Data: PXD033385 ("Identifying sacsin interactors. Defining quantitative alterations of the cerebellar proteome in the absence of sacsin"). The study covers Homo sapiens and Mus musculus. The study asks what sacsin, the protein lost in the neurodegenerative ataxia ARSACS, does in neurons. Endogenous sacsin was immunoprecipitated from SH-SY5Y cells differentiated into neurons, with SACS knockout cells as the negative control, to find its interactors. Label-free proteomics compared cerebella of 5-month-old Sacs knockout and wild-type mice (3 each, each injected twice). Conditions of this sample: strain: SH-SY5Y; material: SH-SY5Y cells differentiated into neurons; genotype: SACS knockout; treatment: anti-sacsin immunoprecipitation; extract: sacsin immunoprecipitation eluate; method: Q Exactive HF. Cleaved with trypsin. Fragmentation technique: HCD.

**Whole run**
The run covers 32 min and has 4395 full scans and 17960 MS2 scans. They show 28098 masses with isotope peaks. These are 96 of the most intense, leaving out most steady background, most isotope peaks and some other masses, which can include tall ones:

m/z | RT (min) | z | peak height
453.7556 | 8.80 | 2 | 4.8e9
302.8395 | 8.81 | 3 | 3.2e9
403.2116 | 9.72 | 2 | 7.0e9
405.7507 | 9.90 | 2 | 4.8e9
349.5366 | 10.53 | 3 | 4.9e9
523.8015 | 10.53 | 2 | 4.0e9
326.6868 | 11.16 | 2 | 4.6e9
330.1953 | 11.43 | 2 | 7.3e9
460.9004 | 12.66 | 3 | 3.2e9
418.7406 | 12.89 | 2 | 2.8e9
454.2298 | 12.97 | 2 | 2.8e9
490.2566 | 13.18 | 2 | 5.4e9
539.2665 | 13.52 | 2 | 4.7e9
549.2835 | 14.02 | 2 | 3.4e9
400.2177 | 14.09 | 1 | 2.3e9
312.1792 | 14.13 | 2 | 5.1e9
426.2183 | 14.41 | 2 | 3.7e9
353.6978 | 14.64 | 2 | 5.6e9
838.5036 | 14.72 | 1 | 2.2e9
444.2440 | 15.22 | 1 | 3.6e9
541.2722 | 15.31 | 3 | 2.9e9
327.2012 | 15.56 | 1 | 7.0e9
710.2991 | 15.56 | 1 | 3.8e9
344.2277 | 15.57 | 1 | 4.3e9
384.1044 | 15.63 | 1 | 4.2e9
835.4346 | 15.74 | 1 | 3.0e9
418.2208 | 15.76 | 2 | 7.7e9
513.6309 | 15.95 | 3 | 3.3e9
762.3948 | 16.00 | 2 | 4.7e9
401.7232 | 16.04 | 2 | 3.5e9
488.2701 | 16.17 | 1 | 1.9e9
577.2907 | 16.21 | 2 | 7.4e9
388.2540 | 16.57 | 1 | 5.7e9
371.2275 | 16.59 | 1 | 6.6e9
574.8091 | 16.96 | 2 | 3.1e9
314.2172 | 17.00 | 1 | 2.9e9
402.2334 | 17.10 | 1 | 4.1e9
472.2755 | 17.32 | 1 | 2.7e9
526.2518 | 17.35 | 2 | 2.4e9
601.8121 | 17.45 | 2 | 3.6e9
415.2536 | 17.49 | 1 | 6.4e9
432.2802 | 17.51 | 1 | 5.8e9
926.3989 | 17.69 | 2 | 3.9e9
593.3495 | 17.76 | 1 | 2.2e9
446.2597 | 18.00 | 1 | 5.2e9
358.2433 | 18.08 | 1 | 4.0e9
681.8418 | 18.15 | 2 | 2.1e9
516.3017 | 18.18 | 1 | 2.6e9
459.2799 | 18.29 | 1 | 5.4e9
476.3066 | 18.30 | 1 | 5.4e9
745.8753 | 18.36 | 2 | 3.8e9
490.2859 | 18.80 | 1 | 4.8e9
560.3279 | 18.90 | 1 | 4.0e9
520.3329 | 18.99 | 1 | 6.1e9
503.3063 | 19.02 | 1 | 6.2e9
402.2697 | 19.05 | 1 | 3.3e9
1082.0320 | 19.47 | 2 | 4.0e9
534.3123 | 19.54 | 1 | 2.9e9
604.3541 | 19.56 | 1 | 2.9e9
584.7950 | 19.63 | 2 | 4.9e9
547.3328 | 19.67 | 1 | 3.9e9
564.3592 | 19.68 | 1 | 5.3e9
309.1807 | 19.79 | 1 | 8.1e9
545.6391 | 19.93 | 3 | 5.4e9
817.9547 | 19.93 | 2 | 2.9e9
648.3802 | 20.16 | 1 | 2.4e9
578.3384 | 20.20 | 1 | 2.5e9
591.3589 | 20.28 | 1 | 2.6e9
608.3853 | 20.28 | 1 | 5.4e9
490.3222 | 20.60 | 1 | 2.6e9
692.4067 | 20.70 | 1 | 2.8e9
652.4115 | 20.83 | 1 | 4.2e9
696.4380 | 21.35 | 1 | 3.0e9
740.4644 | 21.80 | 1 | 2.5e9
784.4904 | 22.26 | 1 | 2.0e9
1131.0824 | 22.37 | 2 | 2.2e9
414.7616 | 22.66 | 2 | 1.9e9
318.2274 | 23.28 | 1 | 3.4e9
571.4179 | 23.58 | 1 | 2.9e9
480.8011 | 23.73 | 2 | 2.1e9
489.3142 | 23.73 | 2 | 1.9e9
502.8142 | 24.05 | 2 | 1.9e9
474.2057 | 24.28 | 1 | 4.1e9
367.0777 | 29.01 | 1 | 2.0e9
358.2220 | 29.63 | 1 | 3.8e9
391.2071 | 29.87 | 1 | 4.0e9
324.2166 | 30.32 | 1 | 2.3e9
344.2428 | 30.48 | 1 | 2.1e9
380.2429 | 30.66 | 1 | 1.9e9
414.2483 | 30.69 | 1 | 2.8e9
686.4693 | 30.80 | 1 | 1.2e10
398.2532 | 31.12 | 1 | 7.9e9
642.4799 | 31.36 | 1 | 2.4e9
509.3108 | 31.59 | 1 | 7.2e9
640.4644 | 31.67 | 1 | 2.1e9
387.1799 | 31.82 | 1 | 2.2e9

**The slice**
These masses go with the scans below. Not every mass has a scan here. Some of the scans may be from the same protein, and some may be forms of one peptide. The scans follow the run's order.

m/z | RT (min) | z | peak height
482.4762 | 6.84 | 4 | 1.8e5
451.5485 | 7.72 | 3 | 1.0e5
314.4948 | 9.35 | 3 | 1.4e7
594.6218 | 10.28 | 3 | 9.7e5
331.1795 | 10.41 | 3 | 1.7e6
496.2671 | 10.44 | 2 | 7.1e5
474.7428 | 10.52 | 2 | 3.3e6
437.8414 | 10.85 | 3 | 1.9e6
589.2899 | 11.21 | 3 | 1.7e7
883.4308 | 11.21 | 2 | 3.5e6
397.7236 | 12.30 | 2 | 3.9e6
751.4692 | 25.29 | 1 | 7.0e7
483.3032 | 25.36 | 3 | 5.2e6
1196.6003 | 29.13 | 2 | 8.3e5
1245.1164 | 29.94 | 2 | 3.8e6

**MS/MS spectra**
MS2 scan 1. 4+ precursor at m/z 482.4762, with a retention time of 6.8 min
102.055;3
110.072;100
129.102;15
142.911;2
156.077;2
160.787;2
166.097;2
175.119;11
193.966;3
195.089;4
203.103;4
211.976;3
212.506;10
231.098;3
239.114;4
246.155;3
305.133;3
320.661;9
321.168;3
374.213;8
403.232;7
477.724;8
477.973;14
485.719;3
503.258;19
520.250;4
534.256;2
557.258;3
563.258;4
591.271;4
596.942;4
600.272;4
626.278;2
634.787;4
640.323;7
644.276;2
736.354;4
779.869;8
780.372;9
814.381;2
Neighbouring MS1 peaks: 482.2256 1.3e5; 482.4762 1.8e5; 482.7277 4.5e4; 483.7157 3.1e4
Candidate peptides:
- HTESSSRGQAASSHEQAR selected as M+1 (firm)
From: Filaggrin (FLG, P20930), a common contaminant
Matched peaks: 175.119 (y1); 246.155 (y2); 374.213 (y3); 503.258 (y4); 640.323 (y5); 320.661 (y5(2+)); 814.381 (y7); 736.354 (y14(2+)); 779.869 (y15(2+)); 520.250 (y15(3+)); 563.258 (y16(3+)); 596.942 (y17(3+)); 239.114 (b2); 485.719 (b9(2+)); 600.272 (b12(2+)); 591.271 (b12-H2O(2+)); 634.787 (b13-H2O(2+)); 477.724 (p-H2O(4+)); 477.973 (p-NH3(4+)); 203.103 (int TE-CO); 231.098 (int TE); 102.055 (Imm-E); 110.072 (Imm-H); 780.372 (y15(2+) 13C)

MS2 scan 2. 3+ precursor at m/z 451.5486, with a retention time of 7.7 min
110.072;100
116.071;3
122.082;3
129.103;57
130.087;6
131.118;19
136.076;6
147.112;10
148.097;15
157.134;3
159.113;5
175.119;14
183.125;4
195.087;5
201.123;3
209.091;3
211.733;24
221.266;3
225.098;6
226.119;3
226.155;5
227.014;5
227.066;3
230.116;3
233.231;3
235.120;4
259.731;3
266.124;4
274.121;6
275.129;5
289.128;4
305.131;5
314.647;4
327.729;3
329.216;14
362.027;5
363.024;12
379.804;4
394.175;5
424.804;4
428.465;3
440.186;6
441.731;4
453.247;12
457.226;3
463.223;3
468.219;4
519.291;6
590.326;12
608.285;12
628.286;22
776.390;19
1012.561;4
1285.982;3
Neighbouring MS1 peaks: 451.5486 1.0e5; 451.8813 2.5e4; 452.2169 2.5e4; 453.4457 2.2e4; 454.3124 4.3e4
Candidate peptides:
- HSGTGHGQ[Deamidated]ASSAVR (firm)
From: Filaggrin (FLG, P20930), a common contaminant
Matched peaks: 175.119 (y1); 519.291 (y5); 590.326 (y6); 776.390 (y8); 457.226 (y9(2+)); 608.285 (y13(2+)); 225.098 (b2); 440.186 (b5); 289.128 (b6(2+)); 110.072 (Imm-H)

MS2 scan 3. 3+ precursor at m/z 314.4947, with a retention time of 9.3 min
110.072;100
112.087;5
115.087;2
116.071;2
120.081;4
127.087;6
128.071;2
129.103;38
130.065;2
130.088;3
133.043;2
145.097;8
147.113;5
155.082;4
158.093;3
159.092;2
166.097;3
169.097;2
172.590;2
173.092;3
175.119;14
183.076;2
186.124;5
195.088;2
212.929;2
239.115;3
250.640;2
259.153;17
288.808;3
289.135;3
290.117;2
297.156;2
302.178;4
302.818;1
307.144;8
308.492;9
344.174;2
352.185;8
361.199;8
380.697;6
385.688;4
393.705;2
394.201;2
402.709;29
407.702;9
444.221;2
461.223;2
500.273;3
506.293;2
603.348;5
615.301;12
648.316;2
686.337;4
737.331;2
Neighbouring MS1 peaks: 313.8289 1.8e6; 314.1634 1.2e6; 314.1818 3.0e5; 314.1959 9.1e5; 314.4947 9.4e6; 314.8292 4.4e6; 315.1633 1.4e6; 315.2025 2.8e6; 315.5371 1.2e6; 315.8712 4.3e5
Candidate peptides:
- HTADRWR (firm)
From: Heat shock protein beta-1 (HSPB1, P04792)
Matched peaks: 175.119 (y1); 361.199 (y2); 259.153 (y3(2+)); 352.185 (y5(2+)); 402.709 (y6(2+)); 239.115 (b2); 158.093 (y1-NH3); 344.174 (y2-NH3); 172.590 (y2-NH3(2+)); 500.273 (y3-NH3); 250.640 (y3-NH3(2+)); 615.301 (y4-NH3); 686.337 (y5-NH3); 393.705 (y6-H2O(2+)); 308.492 (p-H2O(3+)); 145.097 (int TA-CO); 155.082 (int TA-H2O); 173.092 (int TA); 444.221 (int TADR); 110.072 (Imm-H); 112.087 (Imm-R-NH3); 159.092 (Imm-W)

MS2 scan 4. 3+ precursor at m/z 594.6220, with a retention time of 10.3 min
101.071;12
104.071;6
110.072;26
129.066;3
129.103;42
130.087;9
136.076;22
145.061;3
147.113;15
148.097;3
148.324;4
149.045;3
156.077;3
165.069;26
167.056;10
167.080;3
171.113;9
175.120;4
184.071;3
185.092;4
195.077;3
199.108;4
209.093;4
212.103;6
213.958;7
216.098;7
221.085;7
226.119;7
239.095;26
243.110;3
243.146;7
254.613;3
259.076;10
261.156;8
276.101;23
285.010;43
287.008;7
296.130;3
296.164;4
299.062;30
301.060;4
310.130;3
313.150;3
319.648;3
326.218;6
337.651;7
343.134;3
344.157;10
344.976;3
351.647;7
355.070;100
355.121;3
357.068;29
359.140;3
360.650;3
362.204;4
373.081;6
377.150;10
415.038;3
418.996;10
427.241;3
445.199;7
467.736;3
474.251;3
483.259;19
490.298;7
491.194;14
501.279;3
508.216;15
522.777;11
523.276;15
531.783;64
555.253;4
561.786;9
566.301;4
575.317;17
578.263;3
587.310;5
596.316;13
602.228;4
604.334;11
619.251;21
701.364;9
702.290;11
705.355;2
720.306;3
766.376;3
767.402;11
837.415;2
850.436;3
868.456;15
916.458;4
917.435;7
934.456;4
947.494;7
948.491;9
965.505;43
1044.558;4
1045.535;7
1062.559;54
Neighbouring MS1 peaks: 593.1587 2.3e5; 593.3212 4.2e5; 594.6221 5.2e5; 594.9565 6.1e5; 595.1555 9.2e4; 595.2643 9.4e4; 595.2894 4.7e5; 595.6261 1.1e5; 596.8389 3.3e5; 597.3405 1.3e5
Candidate peptides:
- M[Oxidation]QTNQTPPTYNKTNK (firm)
From: V-type proton ATPase 116 kDa subunit a 1 (ATP6V0A1, Q93050)
Matched peaks: 147.113 (y1); 261.156 (y2); 362.204 (y3); 490.298 (y4); 604.334 (y5); 767.402 (y6); 868.456 (y7); 965.505 (y8); 483.259 (y8(2+)); 1062.559 (y9); 531.783 (y9(2+)); 276.101 (b2); 377.150 (b3); 491.194 (b4); 619.251 (b5); 720.306 (b6); 129.103 (y1-H2O); 130.087 (y1-NH3); 243.146 (y2-H2O); 587.310 (y5-NH3); 850.436 (y7-H2O); 947.494 (y8-H2O); 948.491 (y8-NH3); 474.251 (y8-H2O(2+)); 1044.558 (y9-H2O); 1045.535 (y9-NH3); 522.777 (y9-H2O(2+)); 523.276 (y9-NH3(2+)); 212.103 (b2-CH4SO); 259.076 (b2-NH3); 313.150 (b3-CH4SO); 359.140 (b3-H2O); 555.253 (b5-CH4SO); 602.228 (b5-NH3); 702.290 (b6-H2O); 171.113 (int TP-CO); 199.108 (int TP); 216.098 (int TN); 243.110 (int NQ); 296.164 (int TPP); 344.157 (int QTN); 701.364 (int PPTYNK); 705.355 (int PTYNKT); 101.071 (Imm-Q); 136.076 (Imm-Y)

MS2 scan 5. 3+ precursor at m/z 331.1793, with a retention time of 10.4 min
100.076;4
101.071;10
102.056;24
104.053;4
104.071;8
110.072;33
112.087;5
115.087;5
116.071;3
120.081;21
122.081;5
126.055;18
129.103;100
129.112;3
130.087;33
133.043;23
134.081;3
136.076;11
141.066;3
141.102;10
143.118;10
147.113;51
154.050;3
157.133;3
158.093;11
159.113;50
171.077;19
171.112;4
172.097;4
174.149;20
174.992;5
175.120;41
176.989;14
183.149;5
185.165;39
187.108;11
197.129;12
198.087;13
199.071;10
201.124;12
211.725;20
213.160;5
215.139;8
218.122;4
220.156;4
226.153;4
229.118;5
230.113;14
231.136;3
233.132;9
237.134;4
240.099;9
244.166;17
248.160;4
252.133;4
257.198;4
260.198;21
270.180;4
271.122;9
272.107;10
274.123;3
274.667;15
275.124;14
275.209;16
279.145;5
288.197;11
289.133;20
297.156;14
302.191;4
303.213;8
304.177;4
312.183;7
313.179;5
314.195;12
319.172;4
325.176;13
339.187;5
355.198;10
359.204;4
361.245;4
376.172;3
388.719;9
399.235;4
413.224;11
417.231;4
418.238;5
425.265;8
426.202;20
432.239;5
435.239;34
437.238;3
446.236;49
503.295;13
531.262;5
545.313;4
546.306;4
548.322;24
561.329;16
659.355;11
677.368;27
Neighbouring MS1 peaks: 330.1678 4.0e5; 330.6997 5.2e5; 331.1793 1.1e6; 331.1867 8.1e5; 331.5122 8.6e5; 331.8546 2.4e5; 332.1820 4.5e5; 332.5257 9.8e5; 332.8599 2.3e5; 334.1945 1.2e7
Candidate peptides:
- QSVELC[Carbamidomethyl]KK (firm)
From: Clathrin heavy chain 1 (CLTC, Q00610) (or a close relative)
Matched peaks: 147.113 (y1); 275.209 (y2); 435.239 (y3); 218.122 (y3(2+)); 548.322 (y4); 274.667 (y4(2+)); 677.368 (y5); 339.187 (y5(2+)); 388.719 (y6(2+)); 432.239 (y7(2+)); 129.103 (y1-H2O); 130.087 (y1-NH3); 257.198 (y2-H2O); 417.231 (y3-H2O); 659.355 (y5-H2O); 198.087 (b2-H2O); 199.071 (b2-NH3); 297.156 (b3-H2O); 426.202 (b4-H2O); 101.071 (a1); 325.176 (p-H2O(3+)); 531.262 (int ELC[Carbamidomethyl]K); 102.056 (Imm-E); 133.043 (Imm-C(cam))

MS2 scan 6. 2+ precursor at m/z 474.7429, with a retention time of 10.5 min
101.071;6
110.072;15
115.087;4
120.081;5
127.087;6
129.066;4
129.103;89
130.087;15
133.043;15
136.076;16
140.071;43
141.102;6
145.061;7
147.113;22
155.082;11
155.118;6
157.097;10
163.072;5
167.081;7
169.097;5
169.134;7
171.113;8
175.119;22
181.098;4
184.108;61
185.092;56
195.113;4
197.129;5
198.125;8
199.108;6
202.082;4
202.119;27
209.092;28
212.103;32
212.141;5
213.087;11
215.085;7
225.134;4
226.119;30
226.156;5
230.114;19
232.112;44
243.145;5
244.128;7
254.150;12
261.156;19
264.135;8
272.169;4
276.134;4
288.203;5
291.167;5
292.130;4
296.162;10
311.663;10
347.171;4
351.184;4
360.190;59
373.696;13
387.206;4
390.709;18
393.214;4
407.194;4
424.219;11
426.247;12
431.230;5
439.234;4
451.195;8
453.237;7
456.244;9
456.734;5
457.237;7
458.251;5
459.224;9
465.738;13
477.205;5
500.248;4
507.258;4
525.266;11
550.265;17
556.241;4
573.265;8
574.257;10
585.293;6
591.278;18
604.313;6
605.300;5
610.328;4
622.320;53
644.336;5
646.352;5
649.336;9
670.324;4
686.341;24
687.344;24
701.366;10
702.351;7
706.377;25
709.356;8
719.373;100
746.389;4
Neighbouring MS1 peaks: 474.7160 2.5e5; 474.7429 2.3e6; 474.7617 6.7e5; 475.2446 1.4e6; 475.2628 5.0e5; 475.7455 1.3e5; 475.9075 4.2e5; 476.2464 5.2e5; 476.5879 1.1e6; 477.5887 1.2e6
Candidate peptides:
- QTPPTYNK (firm)
From: V-type proton ATPase 116 kDa subunit a 1 (ATP6V0A1, Q93050)
Matched peaks: 147.113 (y1); 261.156 (y2); 622.320 (y5); 311.663 (y5(2+)); 719.373 (y6); 360.190 (y6(2+)); 230.114 (b2); 424.219 (b4); 525.266 (b5); 129.103 (y1-H2O); 130.087 (y1-NH3); 243.145 (y2-H2O); 244.128 (y2-NH3); 604.313 (y5-H2O); 605.300 (y5-NH3); 701.366 (y6-H2O); 702.351 (y6-NH3); 351.184 (y6-H2O(2+)); 212.103 (b2-H2O); 213.087 (b2-NH3); 407.194 (b4-NH3); 507.258 (b5-H2O); 670.324 (b6-H2O); 101.071 (a1); 202.119 (a2); 465.738 (p-H2O(2+)); 296.162 (int TPP); 459.224 (int PPTY); 573.265 (int PPTYN); 136.076 (Imm-Y)

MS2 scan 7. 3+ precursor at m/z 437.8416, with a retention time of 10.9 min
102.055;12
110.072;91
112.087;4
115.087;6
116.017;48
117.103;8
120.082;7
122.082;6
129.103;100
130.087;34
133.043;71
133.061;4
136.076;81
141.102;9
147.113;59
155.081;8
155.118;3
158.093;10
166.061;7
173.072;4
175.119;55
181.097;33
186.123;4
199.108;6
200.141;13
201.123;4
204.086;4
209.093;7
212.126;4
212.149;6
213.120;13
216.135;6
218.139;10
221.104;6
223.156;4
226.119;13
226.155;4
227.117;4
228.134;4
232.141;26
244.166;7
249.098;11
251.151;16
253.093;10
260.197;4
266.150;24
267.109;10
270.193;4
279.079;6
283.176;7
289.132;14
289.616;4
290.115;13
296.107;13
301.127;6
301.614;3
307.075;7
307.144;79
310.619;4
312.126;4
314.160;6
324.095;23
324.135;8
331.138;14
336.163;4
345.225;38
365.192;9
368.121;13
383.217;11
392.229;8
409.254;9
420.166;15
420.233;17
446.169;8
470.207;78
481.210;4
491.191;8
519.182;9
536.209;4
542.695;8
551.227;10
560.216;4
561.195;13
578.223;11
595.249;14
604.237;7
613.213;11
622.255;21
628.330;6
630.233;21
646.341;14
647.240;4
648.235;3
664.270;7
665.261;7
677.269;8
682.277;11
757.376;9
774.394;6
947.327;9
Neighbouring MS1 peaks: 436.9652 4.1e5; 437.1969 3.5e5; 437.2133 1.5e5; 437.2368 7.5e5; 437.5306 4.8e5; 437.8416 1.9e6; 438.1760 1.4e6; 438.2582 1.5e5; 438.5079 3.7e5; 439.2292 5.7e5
Candidate peptides:
- NLHDDSC[Carbamidomethyl]YC[Carbamidomethyl]K (firm)
From: Oxysterol-binding protein-related protein 3 (OSBPL3, Q9H4L5)
Matched peaks: 147.113 (y1); 307.144 (y2); 470.207 (y3); 630.233 (y4); 947.327 (y7); 542.695 (y8(2+)); 228.134 (b2); 365.192 (b3); 595.249 (b5); 682.277 (b6); 129.103 (y1-H2O); 130.087 (y1-NH3); 289.132 (y2-H2O); 290.115 (y2-NH3); 613.213 (y4-NH3); 578.223 (b5-NH3); 289.616 (b5-NH3(2+)); 664.270 (b6-H2O); 200.141 (a2); 368.121 (int HDD); 110.072 (Imm-H); 133.043 (Imm-C(cam)); 136.076 (Imm-Y)

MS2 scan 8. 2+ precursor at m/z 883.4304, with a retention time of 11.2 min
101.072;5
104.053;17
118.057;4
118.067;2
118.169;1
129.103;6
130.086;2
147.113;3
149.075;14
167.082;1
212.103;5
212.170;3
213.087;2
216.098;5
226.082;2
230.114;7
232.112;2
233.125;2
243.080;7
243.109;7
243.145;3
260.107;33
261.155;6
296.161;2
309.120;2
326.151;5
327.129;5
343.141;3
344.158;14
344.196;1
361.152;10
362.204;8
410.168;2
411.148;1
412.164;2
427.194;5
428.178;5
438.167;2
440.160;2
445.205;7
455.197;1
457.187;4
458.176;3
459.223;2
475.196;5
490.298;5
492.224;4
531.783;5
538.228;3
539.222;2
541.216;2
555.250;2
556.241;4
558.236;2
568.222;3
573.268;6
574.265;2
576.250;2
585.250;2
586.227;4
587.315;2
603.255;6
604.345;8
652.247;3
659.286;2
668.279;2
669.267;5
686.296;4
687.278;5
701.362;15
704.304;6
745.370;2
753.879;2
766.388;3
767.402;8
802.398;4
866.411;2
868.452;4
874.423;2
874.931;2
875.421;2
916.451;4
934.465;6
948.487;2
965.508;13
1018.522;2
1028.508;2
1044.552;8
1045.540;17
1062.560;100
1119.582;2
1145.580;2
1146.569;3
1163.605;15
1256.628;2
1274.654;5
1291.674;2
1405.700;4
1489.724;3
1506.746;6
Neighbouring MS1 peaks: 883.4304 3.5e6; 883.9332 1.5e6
Relative to scan 4, the neutral mass is about 16.00 Da lighter. Recurring here: that scan's y3, y4, y5, y6, y7, y8, y9 and y9(2+). Shifted by that mass: that scan's b2 to 260.107, b3 to 361.152, b4 to 475.196, b5 to 603.255, b6 to 704.304.
Candidate peptides:
- MQTNQTPPTYNKTNK (firm)
From: V-type proton ATPase 116 kDa subunit a 1 (ATP6V0A1, Q93050)
Matched peaks: 147.113 (y1); 261.155 (y2); 362.204 (y3); 490.298 (y4); 604.345 (y5); 767.402 (y6); 868.452 (y7); 965.508 (y8); 1062.560 (y9); 531.783 (y9(2+)); 1163.605 (y10); 1291.674 (y11); 1405.700 (y12); 1506.746 (y13); 753.879 (y13(2+)); 260.107 (b2); 361.152 (b3); 475.196 (b4); 603.255 (b5); 704.304 (b6); 129.103 (y1-H2O); 130.086 (y1-NH3); 243.145 (y2-H2O); 344.196 (y3-H2O); 587.315 (y5-NH3); 948.487 (y8-NH3); 1044.552 (y9-H2O); 1045.540 (y9-NH3); 1146.569 (y10-NH3); 1489.724 (y13-NH3); 745.370 (y13-NH3(2+)); 243.080 (b2-NH3); 343.141 (b3-H2O); 457.187 (b4-H2O); 458.176 (b4-NH3); 585.250 (b5-H2O); 586.227 (b5-NH3); 686.296 (b6-H2O); 687.278 (b6-NH3); 232.112 (a2); 874.423 (p-H2O(2+)); 212.103 (int QT-H2O); 216.098 (int TN); 230.114 (int QT); 243.109 (int NQ); 296.161 (int TPP); 344.158 (int QTN); 445.205 (int TNQT); 459.223 (int PPTY); 573.268 (int PPTYN); 701.362 (int PPTYNK); 101.072 (Imm-Q); 104.053 (Imm-M); 874.931 (p-H2O(2+) 13C)

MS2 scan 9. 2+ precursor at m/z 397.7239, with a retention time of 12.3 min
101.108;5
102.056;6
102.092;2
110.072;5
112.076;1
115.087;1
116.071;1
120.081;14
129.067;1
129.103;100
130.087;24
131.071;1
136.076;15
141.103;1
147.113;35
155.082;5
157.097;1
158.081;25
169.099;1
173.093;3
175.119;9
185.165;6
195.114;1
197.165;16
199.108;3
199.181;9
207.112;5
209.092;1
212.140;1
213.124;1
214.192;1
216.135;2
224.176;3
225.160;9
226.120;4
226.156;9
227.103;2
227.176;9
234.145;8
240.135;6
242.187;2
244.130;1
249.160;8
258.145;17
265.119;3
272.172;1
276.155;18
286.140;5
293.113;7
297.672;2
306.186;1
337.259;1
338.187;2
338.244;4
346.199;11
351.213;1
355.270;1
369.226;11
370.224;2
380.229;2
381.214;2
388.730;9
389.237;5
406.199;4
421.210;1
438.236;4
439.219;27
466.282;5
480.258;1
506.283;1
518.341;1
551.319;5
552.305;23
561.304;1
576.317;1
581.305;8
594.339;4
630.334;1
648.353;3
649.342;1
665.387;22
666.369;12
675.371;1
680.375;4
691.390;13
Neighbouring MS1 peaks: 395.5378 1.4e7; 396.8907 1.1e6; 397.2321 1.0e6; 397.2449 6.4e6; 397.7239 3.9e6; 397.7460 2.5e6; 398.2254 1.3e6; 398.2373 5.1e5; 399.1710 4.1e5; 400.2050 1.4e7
Candidate peptides:
- KDLGFSK (firm)
From: Oxysterol-binding protein-related protein 3 (OSBPL3, Q9H4L5)
Matched peaks: 147.113 (y1); 234.145 (y2); 381.214 (y3); 438.236 (y4); 551.319 (y5); 244.130 (b2); 561.304 (b5); 129.103 (y1-H2O); 130.087 (y1-NH3); 421.210 (y4-NH3); 226.120 (b2-H2O); 227.103 (b2-NH3); 199.108 (b4-NH3(2+)); 101.108 (a1); 216.135 (a2); 120.081 (Imm-F)

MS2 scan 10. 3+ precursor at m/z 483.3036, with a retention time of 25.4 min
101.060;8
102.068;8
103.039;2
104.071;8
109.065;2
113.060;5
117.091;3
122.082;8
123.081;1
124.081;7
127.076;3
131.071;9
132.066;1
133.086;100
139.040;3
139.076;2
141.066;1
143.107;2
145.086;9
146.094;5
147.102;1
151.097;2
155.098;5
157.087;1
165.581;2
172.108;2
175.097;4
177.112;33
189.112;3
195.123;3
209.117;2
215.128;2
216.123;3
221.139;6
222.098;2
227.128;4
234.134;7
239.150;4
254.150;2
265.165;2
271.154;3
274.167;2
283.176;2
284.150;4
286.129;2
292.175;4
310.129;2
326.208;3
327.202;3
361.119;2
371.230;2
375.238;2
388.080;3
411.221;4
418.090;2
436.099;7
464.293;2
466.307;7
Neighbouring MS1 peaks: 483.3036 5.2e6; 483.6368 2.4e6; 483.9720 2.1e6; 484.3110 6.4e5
Candidate peptides: not identified

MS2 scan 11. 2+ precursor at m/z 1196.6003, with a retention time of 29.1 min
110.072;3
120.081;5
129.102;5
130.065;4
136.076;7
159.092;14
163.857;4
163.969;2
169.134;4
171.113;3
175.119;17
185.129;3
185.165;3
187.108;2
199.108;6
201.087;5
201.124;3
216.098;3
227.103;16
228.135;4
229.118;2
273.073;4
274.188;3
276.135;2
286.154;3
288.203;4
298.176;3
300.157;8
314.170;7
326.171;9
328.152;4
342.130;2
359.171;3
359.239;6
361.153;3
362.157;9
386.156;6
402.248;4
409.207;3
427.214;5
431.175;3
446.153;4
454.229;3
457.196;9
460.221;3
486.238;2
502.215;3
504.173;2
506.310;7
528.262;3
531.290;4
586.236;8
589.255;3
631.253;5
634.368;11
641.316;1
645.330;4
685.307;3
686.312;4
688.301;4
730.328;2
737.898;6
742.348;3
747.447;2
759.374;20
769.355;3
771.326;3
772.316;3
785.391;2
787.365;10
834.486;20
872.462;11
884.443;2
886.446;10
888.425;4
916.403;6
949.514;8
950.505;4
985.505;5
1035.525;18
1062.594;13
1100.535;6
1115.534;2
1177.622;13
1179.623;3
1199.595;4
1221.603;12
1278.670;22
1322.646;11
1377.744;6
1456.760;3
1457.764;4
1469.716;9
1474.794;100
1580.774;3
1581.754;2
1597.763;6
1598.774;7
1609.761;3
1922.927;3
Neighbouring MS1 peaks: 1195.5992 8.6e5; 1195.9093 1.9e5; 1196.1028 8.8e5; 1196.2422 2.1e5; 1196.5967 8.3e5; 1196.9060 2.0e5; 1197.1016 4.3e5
Candidate peptides:
- CLIAEVWCPVTDLDSIQFALR (firm)
From: V-type proton ATPase 116 kDa subunit a 1 (ATP6V0A1, Q93050)
Matched peaks: 175.119 (y1); 288.203 (y2); 359.239 (y3); 506.310 (y4); 634.368 (y5); 747.447 (y6); 834.486 (y7); 949.514 (y8); 1062.594 (y9); 1177.622 (y10); 1278.670 (y11); 1377.744 (y12); 1474.794 (y13); 737.898 (y13(2+)); 1457.764 (y13-NH3); 298.176 (int PVT); 300.157 (int AEV); 314.170 (int IAE); 431.175 (int DLDS); 486.238 (int AEVW); 641.316 (int PVTDLD); 120.081 (Imm-F); 159.092 (Imm-W)

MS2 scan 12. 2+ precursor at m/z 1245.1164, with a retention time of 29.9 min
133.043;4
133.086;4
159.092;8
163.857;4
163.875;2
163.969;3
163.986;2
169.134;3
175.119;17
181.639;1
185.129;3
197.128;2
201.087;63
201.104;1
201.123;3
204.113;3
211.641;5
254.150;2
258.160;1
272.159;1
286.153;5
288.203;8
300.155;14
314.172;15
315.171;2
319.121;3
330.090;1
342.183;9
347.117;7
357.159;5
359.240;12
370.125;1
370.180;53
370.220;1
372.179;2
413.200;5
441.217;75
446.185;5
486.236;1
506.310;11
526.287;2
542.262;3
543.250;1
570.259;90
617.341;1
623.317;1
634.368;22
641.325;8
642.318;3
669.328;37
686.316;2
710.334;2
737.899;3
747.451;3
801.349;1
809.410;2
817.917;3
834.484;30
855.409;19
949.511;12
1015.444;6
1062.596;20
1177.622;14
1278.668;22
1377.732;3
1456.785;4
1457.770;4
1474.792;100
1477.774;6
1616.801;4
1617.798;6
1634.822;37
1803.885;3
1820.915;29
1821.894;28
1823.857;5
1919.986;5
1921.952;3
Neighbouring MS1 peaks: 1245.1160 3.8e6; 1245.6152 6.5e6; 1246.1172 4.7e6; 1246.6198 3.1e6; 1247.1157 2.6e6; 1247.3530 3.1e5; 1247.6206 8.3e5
Compared with scan 11, this peptide measures about 97.03 Da heavier. Shared peaks include that scan's y7, y8, y9, y10, y11, y12, y13 and y13(2+).
Candidate peptides:
- C[Pyro-carbamidomethyl]LIAEVWC[Carbamidomethyl]PVTDLDSIQFALR (fair)
From: V-type proton ATPase 116 kDa subunit a 1 (ATP6V0A1, Q93050), if the peptide is right
Matched peaks: 175.119 (y1); 288.203 (y2); 359.240 (y3); 506.310 (y4); 634.368 (y5); 747.451 (y6); 834.484 (y7); 949.511 (y8); 1062.596 (y9); 1177.622 (y10); 1278.668 (y11); 1377.732 (y12); 1474.792 (y13); 737.899 (y13(2+)); 1634.822 (y14); 817.917 (y14(2+)); 1820.915 (y15); 1919.986 (y16); 370.180 (b3); 441.217 (b4); 570.259 (b5); 669.328 (b6); 855.409 (b7); 1015.444 (b8); 617.341 (y5-NH3); 1456.785 (y13-H2O); 1457.770 (y13-NH3); 1616.801 (y14-H2O); 1617.798 (y14-NH3); 1803.885 (y15-NH3); 342.183 (a3); 542.262 (a5); 169.134 (int PV-CO); 185.129 (int IA); 197.128 (int PV); 201.087 (int AE); 201.123 (int VT); 258.160 (int VW-CO); 286.153 (int VW); 300.155 (int AEV); 314.172 (int IAE); 319.121 (int WC[Carbamidomethyl]-CO); 347.117 (int WC[Carbamidomethyl]); 357.159 (int C[Carbamidomethyl]PV); 446.185 (int VWC[Carbamidomethyl]); 486.236 (int AEVW); 526.287 (int PVTDL); 133.043 (Imm-C(cam)); 159.092 (Imm-W)

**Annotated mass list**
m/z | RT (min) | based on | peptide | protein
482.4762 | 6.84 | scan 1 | HTESSSRGQAASSHEQAR selected as M+1 | FLG, a contaminant
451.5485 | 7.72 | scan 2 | HSGTGHGQ[Deamidated]ASSAVR | FLG, a contaminant
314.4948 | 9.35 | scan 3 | HTADRWR | HSPB1
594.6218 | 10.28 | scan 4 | M[Oxidation]QTNQTPPTYNKTNK | ATP6V0A1
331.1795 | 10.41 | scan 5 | QSVELC[Carbamidomethyl]KK | CLTC (or a close relative)
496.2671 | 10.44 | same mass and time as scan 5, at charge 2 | QSVELC[Carbamidomethyl]KK | CLTC (or a close relative)
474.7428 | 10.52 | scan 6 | QTPPTYNK | ATP6V0A1
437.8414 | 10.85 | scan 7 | NLHDDSC[Carbamidomethyl]YC[Carbamidomethyl]K | OSBPL3
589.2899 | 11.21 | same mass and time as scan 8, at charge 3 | MQTNQTPPTYNKTNK | ATP6V0A1
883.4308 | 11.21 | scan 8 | MQTNQTPPTYNKTNK | ATP6V0A1
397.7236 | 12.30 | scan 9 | KDLGFSK | OSBPL3
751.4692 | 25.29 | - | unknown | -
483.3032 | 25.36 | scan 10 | unknown | -
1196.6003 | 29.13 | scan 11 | CLIAEVWCPVTDLDSIQFALR | ATP6V0A1
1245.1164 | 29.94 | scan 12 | C[Pyro-carbamidomethyl]LIAEVWC[Carbamidomethyl]PVTDLDSIQFALR (uncertain) | ATP6V0A1, if the peptide is right

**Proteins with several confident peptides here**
- Scans 1 and 2: 2 peptides of Filaggrin (FLG, P20930), a common contaminant. These scans cover residues 722-735 and 1981-1998 of its 4061 residues.
- Scans 4, 6, 8 and 11: 3 peptides of V-type proton ATPase 116 kDa subunit a 1 (ATP6V0A1, Q93050). These scans cover residues 318-338 and 355-369 of its 837 residues. Scan 12 may belong here too.
- Scans 7 and 9: 2 peptides of Oxysterol-binding protein-related protein 3 (OSBPL3, Q9H4L5). These scans cover residues 710-719 and 874-880 of its 887 residues.